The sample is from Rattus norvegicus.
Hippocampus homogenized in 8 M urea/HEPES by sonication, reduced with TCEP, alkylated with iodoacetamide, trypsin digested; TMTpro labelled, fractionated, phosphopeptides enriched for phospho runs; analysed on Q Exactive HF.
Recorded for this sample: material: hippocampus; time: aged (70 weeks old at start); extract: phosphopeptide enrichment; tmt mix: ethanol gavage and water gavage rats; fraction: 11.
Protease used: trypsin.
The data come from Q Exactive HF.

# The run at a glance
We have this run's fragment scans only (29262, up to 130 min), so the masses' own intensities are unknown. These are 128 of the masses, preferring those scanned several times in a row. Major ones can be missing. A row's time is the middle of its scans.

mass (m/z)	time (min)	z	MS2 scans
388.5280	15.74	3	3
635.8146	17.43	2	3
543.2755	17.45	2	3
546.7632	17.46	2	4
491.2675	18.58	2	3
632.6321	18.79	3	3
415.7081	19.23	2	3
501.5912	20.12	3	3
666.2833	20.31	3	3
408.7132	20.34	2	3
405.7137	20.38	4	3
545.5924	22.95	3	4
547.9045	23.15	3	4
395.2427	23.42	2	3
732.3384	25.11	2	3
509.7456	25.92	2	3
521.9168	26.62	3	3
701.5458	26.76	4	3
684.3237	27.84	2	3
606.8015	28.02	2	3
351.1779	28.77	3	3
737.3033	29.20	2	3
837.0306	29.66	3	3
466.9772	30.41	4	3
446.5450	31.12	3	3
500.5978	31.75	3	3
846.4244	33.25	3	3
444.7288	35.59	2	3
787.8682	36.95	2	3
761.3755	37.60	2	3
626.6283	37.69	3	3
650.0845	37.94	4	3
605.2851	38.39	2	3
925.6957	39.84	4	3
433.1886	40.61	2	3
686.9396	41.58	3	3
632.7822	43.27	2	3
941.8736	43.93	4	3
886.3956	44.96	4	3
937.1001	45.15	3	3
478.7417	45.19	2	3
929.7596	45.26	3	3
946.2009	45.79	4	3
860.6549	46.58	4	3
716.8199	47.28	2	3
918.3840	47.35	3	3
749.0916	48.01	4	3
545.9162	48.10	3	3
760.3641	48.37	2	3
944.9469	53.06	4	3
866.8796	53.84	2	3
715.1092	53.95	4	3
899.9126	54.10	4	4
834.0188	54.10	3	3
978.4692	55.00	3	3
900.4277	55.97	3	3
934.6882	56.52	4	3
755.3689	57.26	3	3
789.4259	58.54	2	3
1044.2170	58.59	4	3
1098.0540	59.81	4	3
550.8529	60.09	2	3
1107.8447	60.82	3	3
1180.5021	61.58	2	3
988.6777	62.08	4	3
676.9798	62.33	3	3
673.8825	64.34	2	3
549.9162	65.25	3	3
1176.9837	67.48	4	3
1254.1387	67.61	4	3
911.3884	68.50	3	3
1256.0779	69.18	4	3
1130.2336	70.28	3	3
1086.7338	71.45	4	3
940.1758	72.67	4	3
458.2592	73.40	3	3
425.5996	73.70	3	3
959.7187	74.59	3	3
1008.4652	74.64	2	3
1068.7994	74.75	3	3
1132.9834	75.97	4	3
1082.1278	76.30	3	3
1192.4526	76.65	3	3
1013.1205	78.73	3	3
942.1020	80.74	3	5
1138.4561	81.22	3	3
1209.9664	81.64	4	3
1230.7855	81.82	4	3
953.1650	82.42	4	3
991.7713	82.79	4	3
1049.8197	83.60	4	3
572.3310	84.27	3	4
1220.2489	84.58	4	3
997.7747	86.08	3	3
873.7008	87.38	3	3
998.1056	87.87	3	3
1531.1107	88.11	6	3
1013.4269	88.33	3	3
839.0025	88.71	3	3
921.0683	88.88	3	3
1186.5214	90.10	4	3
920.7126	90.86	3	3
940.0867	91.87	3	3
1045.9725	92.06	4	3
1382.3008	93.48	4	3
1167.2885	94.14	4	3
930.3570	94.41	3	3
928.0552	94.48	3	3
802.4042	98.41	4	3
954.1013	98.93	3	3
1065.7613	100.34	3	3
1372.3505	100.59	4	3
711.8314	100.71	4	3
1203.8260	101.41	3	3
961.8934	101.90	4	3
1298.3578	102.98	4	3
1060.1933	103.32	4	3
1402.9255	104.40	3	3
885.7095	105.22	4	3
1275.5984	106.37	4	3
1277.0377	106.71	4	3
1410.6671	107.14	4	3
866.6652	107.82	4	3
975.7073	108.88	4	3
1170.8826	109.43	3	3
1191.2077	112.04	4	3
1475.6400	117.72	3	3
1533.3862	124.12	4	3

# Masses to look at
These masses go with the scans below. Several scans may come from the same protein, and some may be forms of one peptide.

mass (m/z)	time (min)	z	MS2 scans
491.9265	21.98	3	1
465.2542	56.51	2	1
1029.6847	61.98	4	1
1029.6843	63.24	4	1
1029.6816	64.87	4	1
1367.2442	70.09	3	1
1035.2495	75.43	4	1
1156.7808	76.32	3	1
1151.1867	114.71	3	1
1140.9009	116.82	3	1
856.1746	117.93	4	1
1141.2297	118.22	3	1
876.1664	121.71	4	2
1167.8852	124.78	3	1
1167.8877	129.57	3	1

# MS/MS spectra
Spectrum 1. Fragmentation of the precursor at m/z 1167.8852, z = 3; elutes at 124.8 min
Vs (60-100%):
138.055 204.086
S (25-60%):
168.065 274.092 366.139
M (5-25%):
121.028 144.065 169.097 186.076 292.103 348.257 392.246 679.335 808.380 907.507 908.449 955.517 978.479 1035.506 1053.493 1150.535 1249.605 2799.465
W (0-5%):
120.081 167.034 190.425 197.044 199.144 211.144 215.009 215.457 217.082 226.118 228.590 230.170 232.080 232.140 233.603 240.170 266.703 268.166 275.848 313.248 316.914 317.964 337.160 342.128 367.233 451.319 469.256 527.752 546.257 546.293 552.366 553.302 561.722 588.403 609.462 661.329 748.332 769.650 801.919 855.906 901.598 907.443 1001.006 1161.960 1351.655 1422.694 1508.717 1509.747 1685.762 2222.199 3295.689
Matches: {"[+304.2071]-SPS[+79.9663]QSSLPAVVVETFSAT[+79.9663]VN[+0.9840]GAVEGSTTTGR": 0.90}
Protein: a variant or close relative of Myc box-dependent-interacting protein 1 (Bin1, O08839)
Marked peaks: 1035.506 (y11) | 1053.493 (b7-H2O) | 1150.535 (y12) | 808.380 (y8) | 978.479 (y10) | 1249.605 (y13) | 679.335 (y7) | 392.246 (b1) | 907.443 (y9) | 120.081 (immonium F) | 232.140 (y2) | 661.329 (y7-H2O)

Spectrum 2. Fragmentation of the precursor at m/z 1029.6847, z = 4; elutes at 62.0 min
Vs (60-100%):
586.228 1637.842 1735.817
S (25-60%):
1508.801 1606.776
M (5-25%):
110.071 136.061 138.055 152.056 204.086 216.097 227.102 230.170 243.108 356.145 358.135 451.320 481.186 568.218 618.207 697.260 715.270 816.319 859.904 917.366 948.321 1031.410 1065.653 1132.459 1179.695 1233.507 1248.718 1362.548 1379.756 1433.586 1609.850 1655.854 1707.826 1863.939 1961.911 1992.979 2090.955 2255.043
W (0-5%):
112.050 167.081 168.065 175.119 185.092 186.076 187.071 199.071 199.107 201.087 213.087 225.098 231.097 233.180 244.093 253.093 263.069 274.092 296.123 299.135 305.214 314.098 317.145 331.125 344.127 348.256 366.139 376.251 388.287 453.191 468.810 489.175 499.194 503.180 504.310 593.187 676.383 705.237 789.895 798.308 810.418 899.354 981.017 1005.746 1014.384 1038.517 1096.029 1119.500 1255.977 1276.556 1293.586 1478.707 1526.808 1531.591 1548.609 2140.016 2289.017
Matches: {"[+304.2071]-AQK[+304.2071]ENS[+79.9663]MEEPEEM[+15.9949]DSQDAETTNTTEPMDHS": 0.99}
Protein: Deubiquitinating protein VCPIP1 (Vcpip1, Q8CF97)
Marked peaks: 1637.842 (b9-H3PO4) | 1735.817 (b9) | 586.228 (y5) | 1508.801 (b8-H3PO4) | 1606.776 (b8) | 1863.939 (b11-H3PO4) | 1379.756 (b7-H3PO4) | 1961.911 (b11) | 1248.718 (b6-H3PO4) | 1992.979 (b12-H3PO4) | 2090.955 (b12) | 1065.653 (b4) | 1233.507 (y11) | 697.260 (y6-H2O) | 816.319 (y7) | 1707.826 (a9) | 917.366 (y8) | 2255.043 (b14-H3PO4) | 618.207 (int(PEEM[+15.9949]D)) | 243.108 (y2) | 1179.695 (b5) | 568.218 (y5-H2O) | 110.071 (immonium H) | 1132.459 (y10) | 1031.410 (y9) | 1362.548 (y12) | 358.135 (y3) | 859.904 (b9-NH3(2+)) | 216.097 (int(SQ)) | 356.145 (int(EEP)) | 1433.586 (y13) | 227.102 (int(EP)) | 481.186 (int(PMDH)) | 715.270 (y6) | 225.098 (y2-H2O) | 2140.016 (b13-H3PO4) | 376.251 (b1) | 503.180 (int(PEEM[+15.9949])) | 305.214 (tag ion) | 2289.017 (b14-CH4SO) | 705.237 (int(PEEM[+15.9949]DS)) | 468.810 (b3(2+)) | 244.093 (int(EN)) | 253.093 (int(DH)) | 344.127 (int(PMD)) | 213.087 (int(ET-H2O)) | 263.069 (int(M[+15.9949]D)) | 331.125 (int(DSQ)) | 231.097 (int(ET)) | 1119.500 (b13(2+)) | 317.145 (int(TTN)) | 199.107 (int(EP-CO)) | 1548.609 (y14) | 504.310 (b2) | 798.308 (y7-H2O) | 348.256 (a1) | 299.135 (int(TTN-H2O)) | 1531.591 (y14-NH3) | 489.175 (y4) | 1014.384 (y9-NH3) | 187.071 (int(DA)) | 899.354 (y8-H2O) | 201.087 (int(AE))

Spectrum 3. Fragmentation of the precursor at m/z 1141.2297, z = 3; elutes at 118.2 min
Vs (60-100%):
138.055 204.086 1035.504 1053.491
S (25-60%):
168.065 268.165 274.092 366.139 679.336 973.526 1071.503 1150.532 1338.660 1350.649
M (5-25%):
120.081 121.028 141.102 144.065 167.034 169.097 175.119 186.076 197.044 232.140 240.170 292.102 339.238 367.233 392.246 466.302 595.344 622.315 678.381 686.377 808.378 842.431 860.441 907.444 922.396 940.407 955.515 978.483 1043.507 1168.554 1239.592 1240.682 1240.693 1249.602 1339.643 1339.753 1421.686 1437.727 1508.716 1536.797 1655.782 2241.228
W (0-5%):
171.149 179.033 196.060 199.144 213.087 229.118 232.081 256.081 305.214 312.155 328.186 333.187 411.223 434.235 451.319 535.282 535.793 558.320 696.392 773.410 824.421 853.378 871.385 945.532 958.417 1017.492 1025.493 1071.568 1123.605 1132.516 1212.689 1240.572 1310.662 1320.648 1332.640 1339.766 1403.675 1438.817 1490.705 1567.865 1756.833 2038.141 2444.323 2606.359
Relative to scan 1, this peptide measures about 79.97 Da lighter. The peaks in common include that scan's y2, y7, y8, y9, y10, y11, y12 and y13.
Matches: {"[+304.2071]-SPS[+79.9663]QSSLPAVVVETFSATVN[+0.9840]GAVEGSTTTGR": 0.90}
Protein: a variant or close relative of Myc box-dependent-interacting protein 1 (Bin1, O08839)
Marked peaks: 1035.504 (y11) | 1053.491 (b7-H2O) | 1071.503 (b7) | 1150.532 (y12) | 973.526 (b7-H3PO4) | 1338.660 (b10) | 679.336 (y7) | 1350.649 (y14) | 268.165 (int(PAV)) | 808.378 (y8) | 1508.716 (y16) | 1437.727 (b11) | 1249.602 (y13) | 392.246 (b1) | 907.444 (y9) | 169.097 (int(PA)) | 1421.686 (y15) | 1239.592 (b9) | 367.233 (int(PAVV)) | 1240.682 (b10-H3PO4) | 940.407 (b6-H2O) | 1339.753 (b11-H3PO4) | 1536.797 (b12) | 860.441 (b6-H3PO4) | 978.483 (y10) | 686.377 (b4-H3PO4) | 1655.782 (y17) | 466.302 (int(PAVVV)) | 595.344 (int(PAVVVE)) | 232.140 (y2) | 120.081 (immonium F) | 622.315 (y6) | 175.119 (y1) | 141.102 (int(PA-CO)) | 1168.554 (b8) | 1043.507 (a7) | 535.282 (y5) | 1132.516 (y12-H2O) | 871.385 (b5) | 1017.492 (y11-H2O) | 199.144 (int(VV)) | 434.235 (y4) | 1756.833 (y18) | 958.417 (b6) | 333.187 (y3) | 1490.705 (y16-H2O) | 171.149 (int(VV-CO)) | 1567.865 (b13-H3PO4) | 853.378 (b5-H2O) | 229.118 (int(VE)) | 558.320 (b3-H3PO4) | 1403.675 (y15-H2O) | 1320.648 (b10-H2O) | 1310.662 (y27-H2O(2+)) | 1332.640 (y14-H2O) | 1438.817 (b12-H3PO4) | 773.410 (b5-H3PO4) | 328.186 (int(VVE)) | 305.214 (tag ion)

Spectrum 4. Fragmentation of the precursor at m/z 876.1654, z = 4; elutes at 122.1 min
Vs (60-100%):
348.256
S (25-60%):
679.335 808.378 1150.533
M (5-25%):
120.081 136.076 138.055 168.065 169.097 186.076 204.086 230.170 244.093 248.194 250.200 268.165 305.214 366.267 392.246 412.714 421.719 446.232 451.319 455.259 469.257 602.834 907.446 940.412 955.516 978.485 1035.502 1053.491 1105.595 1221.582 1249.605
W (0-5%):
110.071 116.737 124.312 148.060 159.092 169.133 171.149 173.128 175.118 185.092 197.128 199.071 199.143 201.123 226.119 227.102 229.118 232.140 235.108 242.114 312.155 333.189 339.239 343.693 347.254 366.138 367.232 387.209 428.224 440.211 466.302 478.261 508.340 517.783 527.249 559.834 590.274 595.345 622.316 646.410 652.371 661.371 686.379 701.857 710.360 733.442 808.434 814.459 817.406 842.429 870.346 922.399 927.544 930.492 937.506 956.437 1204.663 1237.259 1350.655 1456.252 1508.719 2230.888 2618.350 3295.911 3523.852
The same neutral mass as scan 1, in a different charge state, but 3 min earlier. A modification may sit on another residue here, which would move the fragments between the two sites. The peaks in common include scan 1's y2, y7, y8, y9, y10, y11, y12 and y13.
Matches: {"[+304.2071]-SPS[+79.9663]QS[+79.9663]SLPAVVVETFSATVN[+0.9840]GAVEGSTTTGR": 0.90}
Protein: a variant or close relative of Myc box-dependent-interacting protein 1 (Bin1, O08839)
Marked peaks: 1150.533 (y12) | 679.335 (y7) | 808.378 (y8) | 1053.491 (b7-H3PO4) | 1035.502 (y11) | 120.081 (immonium F) | 907.446 (y9) | 392.246 (b1) | 1249.605 (y13) | 978.485 (y10) | 244.093 (int(N[+0.9840]GA)) | 1221.582 (b9-H3PO4) | 305.214 (tag ion) | 268.165 (int(PAV)) | 940.412 (b6-H3PO4) | 686.379 (b4-H3PO4) | 175.118 (y1) | 1350.655 (y14) | 466.302 (int(PAVVV)) | 367.232 (int(PAVV)) | 1508.719 (y16) | 622.316 (y6) | 333.189 (y3) | 232.140 (y2) | 595.345 (int(PAVVVE))

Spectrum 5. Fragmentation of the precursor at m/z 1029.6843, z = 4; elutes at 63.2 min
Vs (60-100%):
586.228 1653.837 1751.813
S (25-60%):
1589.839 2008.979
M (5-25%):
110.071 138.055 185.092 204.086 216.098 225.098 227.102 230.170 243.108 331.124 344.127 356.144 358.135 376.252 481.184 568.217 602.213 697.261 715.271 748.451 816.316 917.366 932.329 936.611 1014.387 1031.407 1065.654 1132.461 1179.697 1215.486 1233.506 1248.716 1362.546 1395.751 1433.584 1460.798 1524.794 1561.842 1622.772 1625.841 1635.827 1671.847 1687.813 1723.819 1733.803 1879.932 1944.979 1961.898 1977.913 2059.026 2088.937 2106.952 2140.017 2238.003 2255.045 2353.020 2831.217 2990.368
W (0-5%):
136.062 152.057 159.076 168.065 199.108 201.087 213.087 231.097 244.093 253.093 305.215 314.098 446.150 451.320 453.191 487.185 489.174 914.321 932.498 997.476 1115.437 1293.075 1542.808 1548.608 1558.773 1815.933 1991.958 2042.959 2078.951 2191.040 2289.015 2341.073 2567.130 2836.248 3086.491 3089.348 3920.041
Same precursor as scan 2. A modification may sit on another residue here, which would move the fragments between the two sites. Recurring here: scan 2's y7, y8, y9, y10, y11, y12, y13 and y14.
Matches: {"[+304.2071]-AQK[+304.2071]ENS[+79.9663]M[+15.9949]EEPEEMDSQDAETTNTTEPMDHS": 0.99}
Protein: Deubiquitinating protein VCPIP1 (Vcpip1, Q8CF97)
Marked peaks: 1751.813 (b9) | 1653.837 (b9-H3PO4) | 586.228 (y5) | 2008.979 (b12-H3PO4) | 2106.952 (b12) | 1622.772 (b8) | 1524.794 (b8-H3PO4) | 356.144 (int(EEP)) | 1179.697 (b5) | 816.316 (y7) | 1977.913 (b11) | 1687.813 (b9-CH4SO) | 1879.932 (b11-H3PO4) | 602.213 (int(PEEMD)) | 1233.506 (y11) | 243.108 (y2) | 697.261 (y6-H2O) | 1248.716 (b6-H3PO4) | 1132.461 (y10) | 917.366 (y8) | 568.217 (y5-H2O) | 1031.407 (y9) | 2255.045 (b14-H3PO4) | 1065.654 (b4) | 2238.003 (b13) | 1733.803 (b9-H2O) | 2353.020 (b14) | 358.135 (y3) | 216.098 (int(SQ)) | 1362.546 (y12) | 1723.819 (a9) | 227.102 (int(EP)) | 1395.751 (b7-H3PO4) | 110.071 (immonium H) | 936.611 (b3) | 481.184 (int(PMDH)) | 2140.017 (b13-H3PO4) | 1433.584 (y13) | 715.271 (y6) | 1215.486 (y11-H2O) | 344.127 (int(PMD)) | 376.252 (b1) | 2088.937 (b12-H2O) | 331.124 (int(DSQ)) | 225.098 (y2-H2O) | 1014.387 (y9-NH3) | 305.215 (tag ion) | 2042.959 (b12-CH4SO) | 1558.773 (b8-CH4SO) | 487.185 (int(PEEM)) | 253.093 (int(DH)) | 489.174 (y4) | 1115.437 (y10-NH3) | 2289.015 (b14-CH4SO) | 244.093 (int(EN)) | 1548.608 (y14) | 446.150 (int(DSQD)) | 1293.075 (b17-H3PO4(2+)) | 201.087 (int(AE)) | 2078.951 (a12) | 199.108 (int(EP-CO)) | 213.087 (int(ET-H2O)) | 231.097 (int(ET))

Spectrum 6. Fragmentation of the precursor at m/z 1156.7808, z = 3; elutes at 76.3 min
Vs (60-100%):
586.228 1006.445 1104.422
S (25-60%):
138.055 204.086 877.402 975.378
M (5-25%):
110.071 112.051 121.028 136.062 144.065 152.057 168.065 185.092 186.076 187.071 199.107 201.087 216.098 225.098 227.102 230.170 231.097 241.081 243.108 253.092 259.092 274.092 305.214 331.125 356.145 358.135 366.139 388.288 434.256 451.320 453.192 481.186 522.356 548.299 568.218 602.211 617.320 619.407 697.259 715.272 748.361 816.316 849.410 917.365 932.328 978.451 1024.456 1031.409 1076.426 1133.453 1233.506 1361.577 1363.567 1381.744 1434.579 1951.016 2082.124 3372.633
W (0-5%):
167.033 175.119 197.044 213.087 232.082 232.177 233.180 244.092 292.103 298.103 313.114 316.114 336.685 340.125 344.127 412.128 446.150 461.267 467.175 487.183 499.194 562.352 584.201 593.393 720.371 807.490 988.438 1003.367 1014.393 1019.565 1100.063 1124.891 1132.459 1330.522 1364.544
Against scan 5, this peptide measures about 647.39 Da lighter. Shared peaks include scan 5's y3, y5, y6, y7, y8, y9, y10 and y11. Moved by the same mass: that scan's b8 to 975.378 (b5 here), b9 to 1104.422 (b6 here), b11 to 1330.522 (b8 here).
Matches: {"[+304.2071]-ENS[+79.9663]MEEPEEMDSQDAETTNTTEPMDHS": 0.99}
Protein: Deubiquitinating protein VCPIP1 (Vcpip1, Q8CF97)
Marked peaks: 586.228 (y5) | 1006.445 (b6-H3PO4) | 1104.422 (b6) | 975.378 (b5) | 877.402 (b5-H3PO4) | 356.145 (int(EEP)) | 1233.506 (y11) | 748.361 (b4-H3PO4) | 227.102 (int(EP)) | 243.108 (y2) | 434.256 (b1) | 617.320 (b3-H3PO4) | 602.211 (int(PEEMD)) | 697.259 (y6-H2O) | 110.071 (immonium H) | 305.214 (tag ion) | 481.186 (int(PMDH)) | 568.218 (y5-H2O) | 358.135 (y3) | 259.092 (int(EE)) | 199.107 (int(EP-CO)) | 548.299 (b2) | 1031.409 (y9) | 816.316 (y7) | 1361.577 (b9-H3PO4) | 917.365 (y8) | 241.081 (int(EE-H2O)) | 1076.426 (a6) | 225.098 (y2-H2O) | 216.098 (int(SQ)) | 253.092 (int(DH)) | 187.071 (int(DA)) | 715.272 (y6) | 201.087 (int(AE)) | 331.125 (int(DSQ)) | 231.097 (int(ET)) | 1330.522 (b8) | 340.125 (y3-H2O) | 213.087 (int(ET-H2O)) | 446.150 (int(DSQD)) | 316.114 (int(DAE)) | 1132.459 (y10) | 344.127 (int(PMD)) | 298.103 (int(DAE-H2O)) | 244.092 (int(QD)) | 313.114 (int(DSQ-H2O)) | 487.183 (int(MEEP))

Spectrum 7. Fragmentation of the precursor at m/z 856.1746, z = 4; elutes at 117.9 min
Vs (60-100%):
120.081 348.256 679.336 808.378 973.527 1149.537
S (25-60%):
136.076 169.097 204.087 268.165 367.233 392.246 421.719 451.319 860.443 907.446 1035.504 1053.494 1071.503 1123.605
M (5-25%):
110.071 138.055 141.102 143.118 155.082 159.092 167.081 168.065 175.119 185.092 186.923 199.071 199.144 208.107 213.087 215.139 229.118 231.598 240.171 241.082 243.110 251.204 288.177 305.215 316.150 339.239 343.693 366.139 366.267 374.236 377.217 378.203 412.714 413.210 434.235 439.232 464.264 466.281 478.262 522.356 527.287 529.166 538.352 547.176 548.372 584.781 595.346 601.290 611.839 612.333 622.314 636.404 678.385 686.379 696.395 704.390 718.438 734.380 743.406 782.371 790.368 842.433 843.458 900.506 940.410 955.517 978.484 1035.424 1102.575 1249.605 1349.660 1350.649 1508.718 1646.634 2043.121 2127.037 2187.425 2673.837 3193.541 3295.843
The same neutral mass as scan 3, in a different charge state and at about the same time. A modification may sit on another residue here, which would move the fragments between the two sites. Shared peaks include scan 3's y7, y8, y9, y10, y11, y13, y14 and y16.
Matches: {"[+304.2071]-SPSQS[+79.9663]SLPAVVVETFSATVN[+0.9840]GAVEGSTTTGR": 0.80}
Protein: a variant or close relative of Myc box-dependent-interacting protein 1 (Bin1, O08839), if the peptide is right
Marked peaks: 808.378 (y8) | 679.336 (y7) | 973.527 (b7-H3PO4) | 120.081 (immonium F) | 1035.504 (y11) | 907.446 (y9) | 268.165 (int(PAV)) | 860.443 (b6-H3PO4) | 392.246 (b1) | 1071.503 (b7) | 367.233 (int(PAVV)) | 1053.494 (b7-H2O) | 940.410 (b6-H2O) | 175.119 (y1) | 1350.649 (y14) | 1249.605 (y13) | 595.346 (int(PAVVVE)) | 704.390 (b4) | 622.314 (y6) | 790.368 (y8-H2O) | 978.484 (y10) | 305.215 (tag ion) | 686.379 (b4-H2O) | 1508.718 (y16) | 316.150 (int(TVN[+0.9840])) | 434.235 (y4)

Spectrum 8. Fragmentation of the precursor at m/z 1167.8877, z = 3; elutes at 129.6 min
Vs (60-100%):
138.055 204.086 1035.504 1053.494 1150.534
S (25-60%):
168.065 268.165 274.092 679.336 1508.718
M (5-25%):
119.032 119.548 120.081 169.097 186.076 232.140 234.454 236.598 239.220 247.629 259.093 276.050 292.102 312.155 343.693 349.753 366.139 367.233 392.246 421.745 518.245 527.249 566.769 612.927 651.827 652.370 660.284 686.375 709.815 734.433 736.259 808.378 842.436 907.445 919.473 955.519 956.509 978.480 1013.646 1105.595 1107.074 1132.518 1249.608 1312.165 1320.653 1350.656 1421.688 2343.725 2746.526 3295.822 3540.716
Same precursor as scan 1, but 5 min later. A modification may sit on another residue here, which would move the fragments between the two sites. The peaks in common include that scan's y2, y7, y8, y9, y10, y11, y12 and y13.
Matches: {"[+304.2071]-SPS[+79.9663]QS[+79.9663]SLPAVVVETFSATVN[+0.9840]GAVEGSTTTGR": 0.90}
Protein: a variant or close relative of Myc box-dependent-interacting protein 1 (Bin1, O08839)
Marked peaks: 1053.494 (b7-H3PO4) | 1150.534 (y12) | 1035.504 (y11) | 1508.718 (y16) | 268.165 (int(PAV)) | 679.336 (y7) | 1249.608 (y13) | 392.246 (b1) | 808.378 (y8) | 1421.688 (y15) | 1350.656 (y14) | 169.097 (int(PA)) | 907.445 (y9) | 978.480 (y10) | 1132.518 (y12-H2O) | 367.233 (int(PAVV)) | 566.769 (y12-H2O(2+)) | 1320.653 (b10-H3PO4) | 686.375 (b4-H3PO4) | 120.081 (immonium F) | 232.140 (y2)

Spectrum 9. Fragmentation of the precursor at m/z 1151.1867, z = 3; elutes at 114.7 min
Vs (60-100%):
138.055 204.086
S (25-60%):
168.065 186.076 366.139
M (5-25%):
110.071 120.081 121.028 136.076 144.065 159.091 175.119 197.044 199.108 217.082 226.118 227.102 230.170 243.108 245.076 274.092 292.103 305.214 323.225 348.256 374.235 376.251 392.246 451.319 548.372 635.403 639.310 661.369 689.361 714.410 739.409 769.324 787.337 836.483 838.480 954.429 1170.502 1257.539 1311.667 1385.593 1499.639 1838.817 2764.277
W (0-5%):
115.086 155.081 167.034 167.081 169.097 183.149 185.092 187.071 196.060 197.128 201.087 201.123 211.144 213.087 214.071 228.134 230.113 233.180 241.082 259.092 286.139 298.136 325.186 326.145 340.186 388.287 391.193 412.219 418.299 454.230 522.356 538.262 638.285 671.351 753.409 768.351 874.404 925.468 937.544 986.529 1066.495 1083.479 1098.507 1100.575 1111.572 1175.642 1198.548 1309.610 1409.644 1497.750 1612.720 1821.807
Matches: no confident match

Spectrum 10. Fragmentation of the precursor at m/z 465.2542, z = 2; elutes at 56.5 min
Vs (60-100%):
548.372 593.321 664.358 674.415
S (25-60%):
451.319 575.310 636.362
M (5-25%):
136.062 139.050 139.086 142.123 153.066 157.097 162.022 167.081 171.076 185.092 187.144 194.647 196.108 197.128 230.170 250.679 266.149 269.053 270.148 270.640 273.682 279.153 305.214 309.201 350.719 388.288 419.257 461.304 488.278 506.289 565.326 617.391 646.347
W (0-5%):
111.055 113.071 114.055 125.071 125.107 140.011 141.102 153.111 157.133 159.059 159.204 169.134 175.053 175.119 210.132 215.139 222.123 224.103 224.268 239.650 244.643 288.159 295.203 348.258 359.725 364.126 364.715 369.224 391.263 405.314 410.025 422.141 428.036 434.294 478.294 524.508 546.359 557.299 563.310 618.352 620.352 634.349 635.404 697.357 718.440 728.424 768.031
Matches: unknown

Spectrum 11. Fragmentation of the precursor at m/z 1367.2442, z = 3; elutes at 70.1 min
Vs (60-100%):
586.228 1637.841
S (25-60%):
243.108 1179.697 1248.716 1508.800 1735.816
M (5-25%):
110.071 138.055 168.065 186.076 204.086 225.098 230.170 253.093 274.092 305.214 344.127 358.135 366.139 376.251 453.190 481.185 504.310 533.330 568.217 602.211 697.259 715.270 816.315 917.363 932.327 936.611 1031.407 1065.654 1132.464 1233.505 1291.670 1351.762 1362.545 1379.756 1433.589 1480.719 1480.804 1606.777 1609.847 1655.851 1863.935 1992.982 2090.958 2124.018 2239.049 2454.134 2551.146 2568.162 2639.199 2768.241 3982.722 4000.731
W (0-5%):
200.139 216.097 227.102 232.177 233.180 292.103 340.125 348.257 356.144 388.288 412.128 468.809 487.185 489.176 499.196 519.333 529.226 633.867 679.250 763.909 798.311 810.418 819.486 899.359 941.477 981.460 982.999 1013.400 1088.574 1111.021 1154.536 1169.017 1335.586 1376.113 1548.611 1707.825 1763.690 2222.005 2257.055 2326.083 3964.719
Against scan 5, this peptide measures about 16.00 Da lighter. Shared peaks include that scan's y7, y8, y9, y10, y11, y12, y13 and y14. Moved by the same mass: that scan's b8 to 1606.777, b9 to 1735.816, b12 to 2090.958, b13 to 2222.005.
Matches: {"[+304.2071]-AQK[+304.2071]ENS[+79.9663]MEEPEEMDSQDAETTNTTEPMDHS": 0.99}
Protein: Deubiquitinating protein VCPIP1 (Vcpip1, Q8CF97)
Marked peaks: 586.228 (y5) | 1637.841 (b9-H3PO4) | 1735.816 (b9) | 1508.800 (b8-H3PO4) | 1248.716 (b6-H3PO4) | 243.108 (y2) | 1179.697 (b5) | 1992.982 (b12-H3PO4) | 2239.049 (b14-H3PO4) | 1379.756 (b7-H3PO4) | 568.217 (y5-H2O) | 110.071 (immonium H) | 697.259 (y6-H2O) | 358.135 (y3) | 1433.589 (y13) | 1233.505 (y11) | 1606.777 (b8) | 1863.935 (b11-H3PO4) | 376.251 (b1) | 917.363 (y8) | 481.185 (int(PMDH)) | 225.098 (y2-H2O) | 1132.464 (y10) | 253.093 (int(DH)) | 1031.407 (y9) | 816.315 (y7) | 715.270 (y6) | 2090.958 (b12) | 2124.018 (b13-H3PO4) | 1065.654 (b4) | 305.214 (tag ion) | 936.611 (b3) | 344.127 (int(PMD)) | 533.330 (b4(2+)) | 504.310 (b2) | 1362.545 (y12) | 602.211 (int(PEEMD)) | 2454.134 (b16-H3PO4) | 981.460 (b11(2+)) | 2326.083 (b15-H3PO4) | 340.125 (y3-H2O) | 489.176 (y4) | 1707.825 (a9) | 227.102 (int(EP)) | 2222.005 (b13) | 1548.611 (y14) | 348.257 (a1) | 356.144 (int(EEP)) | 1169.017 (b14(2+)) | 798.311 (y7-H2O) | 899.359 (y8-H2O) | 468.809 (b3(2+)) | 216.097 (int(SQ)) | 487.185 (int(MEEP)) | 1013.400 (y9-H2O) | 1763.690 (y16)

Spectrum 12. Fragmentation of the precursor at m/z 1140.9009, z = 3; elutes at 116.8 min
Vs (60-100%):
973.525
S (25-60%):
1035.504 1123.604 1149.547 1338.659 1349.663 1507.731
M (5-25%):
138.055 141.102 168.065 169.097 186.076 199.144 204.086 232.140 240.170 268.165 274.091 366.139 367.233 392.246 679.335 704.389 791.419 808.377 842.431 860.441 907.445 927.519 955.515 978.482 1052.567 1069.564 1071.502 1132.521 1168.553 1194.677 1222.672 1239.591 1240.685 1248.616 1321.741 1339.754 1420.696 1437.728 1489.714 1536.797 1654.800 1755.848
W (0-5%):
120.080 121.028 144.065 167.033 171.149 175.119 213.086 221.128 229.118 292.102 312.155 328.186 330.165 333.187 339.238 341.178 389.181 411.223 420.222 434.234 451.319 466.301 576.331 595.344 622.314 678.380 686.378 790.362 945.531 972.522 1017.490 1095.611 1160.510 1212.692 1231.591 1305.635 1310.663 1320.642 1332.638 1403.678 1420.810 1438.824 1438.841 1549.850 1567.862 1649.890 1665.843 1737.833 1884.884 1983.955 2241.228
Relative to scan 3, this peptide measures about 0.99 Da lighter. The peaks in common include that scan's y3, y4, y6, y7, y8, y9, y10 and y11. Moved by the same mass: scan 3's y12 to 1149.547, y13 to 1248.616, y14 to 1349.663, y15 to 1420.696, y16 to 1507.731.
Matches: {"[+304.2071]-SPSQSS[+79.9663]LPAVVVETFSATVNGAVEGSTTTGR": 0.95}
Protein: a variant or close relative of Myc box-dependent-interacting protein 1 (Bin1, O08839)
Marked peaks: 973.525 (b7-H3PO4) | 1149.547 (y12) | 1338.659 (b10) | 1349.663 (y14) | 1035.504 (y11) | 1507.731 (y16) | 679.335 (y7) | 808.377 (y8) | 1248.616 (y13) | 1240.685 (b10-H3PO4) | 860.441 (b6-H3PO4) | 1437.728 (b11) | 1071.502 (b7) | 268.165 (int(PAV)) | 1239.591 (b9) | 1420.696 (y15) | 907.445 (y9) | 169.097 (int(PA)) | 1339.754 (b11-H3PO4) | 704.389 (b4) | 392.246 (b1) | 367.233 (int(PAVV)) | 1168.553 (b8) | 1536.797 (b12) | 1654.800 (y17) | 978.482 (y10) | 1489.714 (y16-H2O) | 1132.521 (y12-NH3) | 791.419 (b5) | 141.102 (int(PA-CO)) | 1755.848 (y18) | 232.140 (y2) | 199.144 (int(VV)) | 312.155 (int(VET-H2O)) | 120.080 (immonium F) | 175.119 (y1) | 622.314 (y6) | 171.149 (int(VV-CO)) | 434.234 (y4) | 686.378 (b4-H2O) | 466.301 (int(PAVVV)) | 333.187 (y3) | 576.331 (b3) | 1332.638 (y14-NH3) | 1310.663 (a10) | 595.344 (int(PAVVVE)) | 229.118 (int(VE)) | 1884.884 (y19) | 1438.824 (b12-H3PO4) | 1567.862 (b13-H3PO4) | 1737.833 (y18-H2O) | 1403.678 (y15-NH3) | 330.165 (int(VET)) | 790.362 (y8-H2O) | 1017.490 (y11-H2O) | 328.186 (int(VVE)) | 1983.955 (y20) | 1231.591 (y13-NH3) | 1320.642 (b10-H2O) | 1665.843 (b13)

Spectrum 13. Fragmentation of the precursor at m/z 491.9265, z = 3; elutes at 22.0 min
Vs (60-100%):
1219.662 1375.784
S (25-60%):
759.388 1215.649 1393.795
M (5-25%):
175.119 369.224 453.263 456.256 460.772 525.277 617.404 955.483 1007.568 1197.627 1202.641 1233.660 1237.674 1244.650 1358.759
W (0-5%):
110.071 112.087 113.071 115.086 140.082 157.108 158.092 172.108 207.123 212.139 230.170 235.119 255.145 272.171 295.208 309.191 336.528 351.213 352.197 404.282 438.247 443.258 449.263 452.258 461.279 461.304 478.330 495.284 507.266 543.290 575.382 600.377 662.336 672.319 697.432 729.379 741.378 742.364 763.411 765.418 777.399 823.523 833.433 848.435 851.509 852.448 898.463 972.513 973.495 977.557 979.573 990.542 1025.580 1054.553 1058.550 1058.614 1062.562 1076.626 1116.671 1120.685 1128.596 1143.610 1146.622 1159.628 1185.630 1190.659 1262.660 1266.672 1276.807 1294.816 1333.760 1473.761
Matches: {"[+304.2071]-VGRPHS[+79.9663]SPPR": 0.98}
Protein: T-complex 11 like 1 (Tcp11l1, A0A8I5ZPS2)
Marked peaks: 759.388 (y7-H3PO4) | 175.119 (y1) | 1007.568 (b7-H3PO4) | 369.224 (y3) | 456.256 (y4) | 617.404 (b3) | 525.277 (y5-H3PO4) | 460.772 (b6-H3PO4(2+)) | 352.197 (y3-NH3) | 112.087 (immonium R-NH3) | 662.336 (y6-H3PO4) | 1473.761 (prec) | 600.377 (b3-NH3) | 823.523 (a5) | 255.145 (y2-NH3) | 851.509 (b5) | 110.071 (immonium H) | 404.282 (b1) | 272.171 (y2) | 158.092 (y1-NH3) | 972.513 (y9-H3PO4) | 157.108 (y1-H2O) | 438.247 (y4-H2O) | 351.213 (y3-H2O) | 697.432 (b4-NH3) | 461.304 (b2)

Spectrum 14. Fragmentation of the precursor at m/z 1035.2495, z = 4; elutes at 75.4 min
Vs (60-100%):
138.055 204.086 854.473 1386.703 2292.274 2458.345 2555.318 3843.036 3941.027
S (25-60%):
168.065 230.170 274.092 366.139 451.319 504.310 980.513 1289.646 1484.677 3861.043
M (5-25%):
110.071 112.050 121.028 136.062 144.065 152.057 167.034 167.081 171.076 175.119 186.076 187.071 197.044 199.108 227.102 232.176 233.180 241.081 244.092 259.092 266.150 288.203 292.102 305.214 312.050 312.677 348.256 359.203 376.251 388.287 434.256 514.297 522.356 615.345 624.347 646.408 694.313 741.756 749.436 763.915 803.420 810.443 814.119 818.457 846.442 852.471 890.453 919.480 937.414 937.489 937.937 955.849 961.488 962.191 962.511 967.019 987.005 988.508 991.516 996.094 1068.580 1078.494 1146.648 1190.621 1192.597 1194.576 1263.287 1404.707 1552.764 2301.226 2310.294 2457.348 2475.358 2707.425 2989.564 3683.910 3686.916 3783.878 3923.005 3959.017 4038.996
Matches: {"[+304.2071]-AQPSDSAPEK[+304.2071]GNK[+304.2071]S[+79.9663]PS[+79.9663]PPPDGS[+79.9663]PAATPEIR": 0.95}
Protein: Myc box-dependent-interacting protein 1 (Bin1, O08839)
Marked peaks: 2292.274 (b14-H3PO4) | 854.473 (y8) | 1386.703 (y14-H3PO4) | 980.513 (y10-H3PO4) | 1484.677 (y14) | 504.310 (b2) | 1289.646 (y13-H3PO4) | 514.297 (y4) | 288.203 (y2) | 961.488 (b7) | 803.420 (b5) | 175.119 (y1) | 305.214 (tag ion) | 376.251 (b1) | 1146.648 (b14-H3PO4(2+)) | 348.256 (a1) | 615.345 (y5) | 1192.597 (y12-H3PO4) | 1078.494 (y10) | 694.313 (y13(2+)) | 741.756 (b13(3+)) | 810.443 (b10(2+)) | 890.453 (b6)

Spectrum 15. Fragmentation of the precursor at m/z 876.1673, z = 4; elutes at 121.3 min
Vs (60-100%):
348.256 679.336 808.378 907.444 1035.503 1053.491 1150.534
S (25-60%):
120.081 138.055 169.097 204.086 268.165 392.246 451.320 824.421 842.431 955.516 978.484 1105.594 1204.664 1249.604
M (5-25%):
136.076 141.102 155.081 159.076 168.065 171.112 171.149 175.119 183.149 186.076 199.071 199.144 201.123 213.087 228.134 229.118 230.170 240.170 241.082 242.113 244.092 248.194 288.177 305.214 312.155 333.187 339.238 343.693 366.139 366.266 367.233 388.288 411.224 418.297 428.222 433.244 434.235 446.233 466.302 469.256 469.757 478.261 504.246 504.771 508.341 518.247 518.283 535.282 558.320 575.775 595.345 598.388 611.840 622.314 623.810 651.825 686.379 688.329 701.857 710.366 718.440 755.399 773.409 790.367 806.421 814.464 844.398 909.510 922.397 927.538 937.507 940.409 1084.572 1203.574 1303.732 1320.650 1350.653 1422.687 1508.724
Matches: {"[+304.2071]-SPS[+79.9663]QSS[+79.9663]LPAVVVETFSATVNGAVEGSTTTGR with an M+1 precursor": 0.70, "[+304.2071]-SPS[+79.9663]QS[+79.9663]SLPAVVVETFSATVNGAVEGSTTTGR with an M+1 precursor": 0.20, "[+304.2071]-SPSQS[+79.9663]S[+79.9663]LPAVVVETFSATVNGAVEGSTTTGR with an M+1 precursor": 0.05}
Localization is not certain.
Protein: a variant or close relative of Myc box-dependent-interacting protein 1 (Bin1, O08839)
Marked peaks for the first candidate: 808.378 (y8) | 1150.534 (b8-H3PO4) | 1053.491 (b7-H3PO4) | 679.336 (y7) | 1035.503 (y11) | 907.444 (y9) | 120.081 (immonium F) | 392.246 (b1) | 268.165 (int(PAV)) | 978.484 (y10) | 940.409 (b6-H3PO4) | 367.233 (int(PAVV)) | 686.379 (b4-H3PO4) | 1320.650 (b10-H3PO4) | 305.214 (tag ion) | 175.119 (y1) | 622.314 (y6) | 773.409 (b5-H3PO4) | 535.282 (y5) | 558.320 (b3-H3PO4) | 333.187 (y3) | 466.302 (int(PAVVV)) | 434.235 (y4) | 595.345 (int(PAVVVE)) | 790.367 (y8-H2O) | 228.134 (int(GAV))

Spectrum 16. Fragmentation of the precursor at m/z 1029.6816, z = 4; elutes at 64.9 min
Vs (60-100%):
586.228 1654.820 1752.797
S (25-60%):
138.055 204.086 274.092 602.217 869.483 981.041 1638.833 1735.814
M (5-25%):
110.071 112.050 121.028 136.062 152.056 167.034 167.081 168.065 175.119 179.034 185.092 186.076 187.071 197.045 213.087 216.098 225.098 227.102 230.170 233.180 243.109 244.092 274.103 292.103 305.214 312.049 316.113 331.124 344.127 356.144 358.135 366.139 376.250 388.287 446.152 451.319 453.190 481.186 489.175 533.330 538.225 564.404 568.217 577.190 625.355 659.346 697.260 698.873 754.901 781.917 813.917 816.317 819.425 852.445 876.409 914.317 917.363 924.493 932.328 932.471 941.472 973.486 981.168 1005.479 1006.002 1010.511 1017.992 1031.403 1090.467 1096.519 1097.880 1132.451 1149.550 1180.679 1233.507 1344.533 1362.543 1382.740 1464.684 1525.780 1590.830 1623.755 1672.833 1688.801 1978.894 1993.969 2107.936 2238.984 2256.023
The same precursor as scan 5, but 2 min later. A modification may sit on another residue here, which would move the fragments between the two sites. Recurring here: scan 5's y4, y5, y7, y8, y9, y10, y11 and y12.
Matches: {"[+304.2071]-AQK[+304.2071]ENS[+79.9663]MEEPEEM[+15.9949]DSQDAETTNTTEPMDHS": 0.99}
Protein: Deubiquitinating protein VCPIP1 (Vcpip1, Q8CF97)
Marked peaks: 586.228 (y5) | 1735.814 (b9) | 243.109 (y2) | 356.144 (int(EEP)) | 819.425 (b9-H3PO4(2+)) | 816.317 (y7) | 1031.403 (y9) | 358.135 (y3) | 110.071 (immonium H) | 1233.507 (y11) | 568.217 (y5-H2O) | 1132.451 (y10) | 697.260 (y6-H2O) | 305.214 (tag ion) | 917.363 (y8) | 331.124 (int(DSQ)) | 1362.543 (y12) | 533.330 (b4(2+)) | 225.098 (y2-H2O) | 481.186 (int(PMDH)) | 446.152 (int(DSQD)) | 316.113 (int(DAE)) | 344.127 (int(PMD)) | 754.901 (b8-H3PO4(2+)) | 376.250 (b1) | 1344.533 (y12-H2O) | 489.175 (y4) | 932.471 (b11-H3PO4(2+))

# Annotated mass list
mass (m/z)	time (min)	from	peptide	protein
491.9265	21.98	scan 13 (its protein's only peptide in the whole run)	[+304.2071]-VGRPHS[+79.9663]SPPR	Tcp11l1 (rests on one peptide)
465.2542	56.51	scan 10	unknown	-
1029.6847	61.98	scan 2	[+304.2071]-AQK[+304.2071]ENS[+79.9663]MEEPEEM[+15.9949]DSQDAETTNTTEPMDHS	Vcpip1
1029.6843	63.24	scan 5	[+304.2071]-AQK[+304.2071]ENS[+79.9663]M[+15.9949]EEPEEMDSQDAETTNTTEPMDHS	Vcpip1
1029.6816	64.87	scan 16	[+304.2071]-AQK[+304.2071]ENS[+79.9663]MEEPEEM[+15.9949]DSQDAETTNTTEPMDHS	Vcpip1
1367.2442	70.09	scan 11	[+304.2071]-AQK[+304.2071]ENS[+79.9663]MEEPEEMDSQDAETTNTTEPMDHS	Vcpip1
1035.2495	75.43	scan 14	[+304.2071]-AQPSDSAPEK[+304.2071]GNK[+304.2071]S[+79.9663]PS[+79.9663]PPPDGS[+79.9663]PAATPEIR	Bin1
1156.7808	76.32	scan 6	[+304.2071]-ENS[+79.9663]MEEPEEMDSQDAETTNTTEPMDHS	Vcpip1
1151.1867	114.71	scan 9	unknown	-
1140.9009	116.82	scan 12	[+304.2071]-SPSQSS[+79.9663]LPAVVVETFSATVNGAVEGSTTTGR	a variant or close relative of Bin1
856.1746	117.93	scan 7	[+304.2071]-SPSQS[+79.9663]SLPAVVVETFSATVN[+0.9840]GAVEGSTTTGR (uncertain)	a variant or close relative of Bin1, if the peptide is right
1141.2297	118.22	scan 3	[+304.2071]-SPS[+79.9663]QSSLPAVVVETFSATVN[+0.9840]GAVEGSTTTGR	a variant or close relative of Bin1
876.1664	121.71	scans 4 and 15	[+304.2071]-SPS[+79.9663]QS[+79.9663]SLPAVVVETFSATVN[+0.9840]GAVEGSTTTGR	a variant or close relative of Bin1
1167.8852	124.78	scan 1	[+304.2071]-SPS[+79.9663]QSSLPAVVVETFSAT[+79.9663]VN[+0.9840]GAVEGSTTTGR	a variant or close relative of Bin1
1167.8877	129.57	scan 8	[+304.2071]-SPS[+79.9663]QS[+79.9663]SLPAVVVETFSATVN[+0.9840]GAVEGSTTTGR	a variant or close relative of Bin1

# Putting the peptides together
- Scans 1, 3, 4, 8, 12, 14 and 15: 2 peptides of Myc box-dependent-interacting protein 1 (Bin1, O08839) or of its close relatives. Scan 7 may belong here too.
- Scans 2, 5, 6, 11 and 16: 2 peptides of Deubiquitinating protein VCPIP1 (Vcpip1, Q8CF97). These scans cover residues 1192-1221 of its 1221 residues.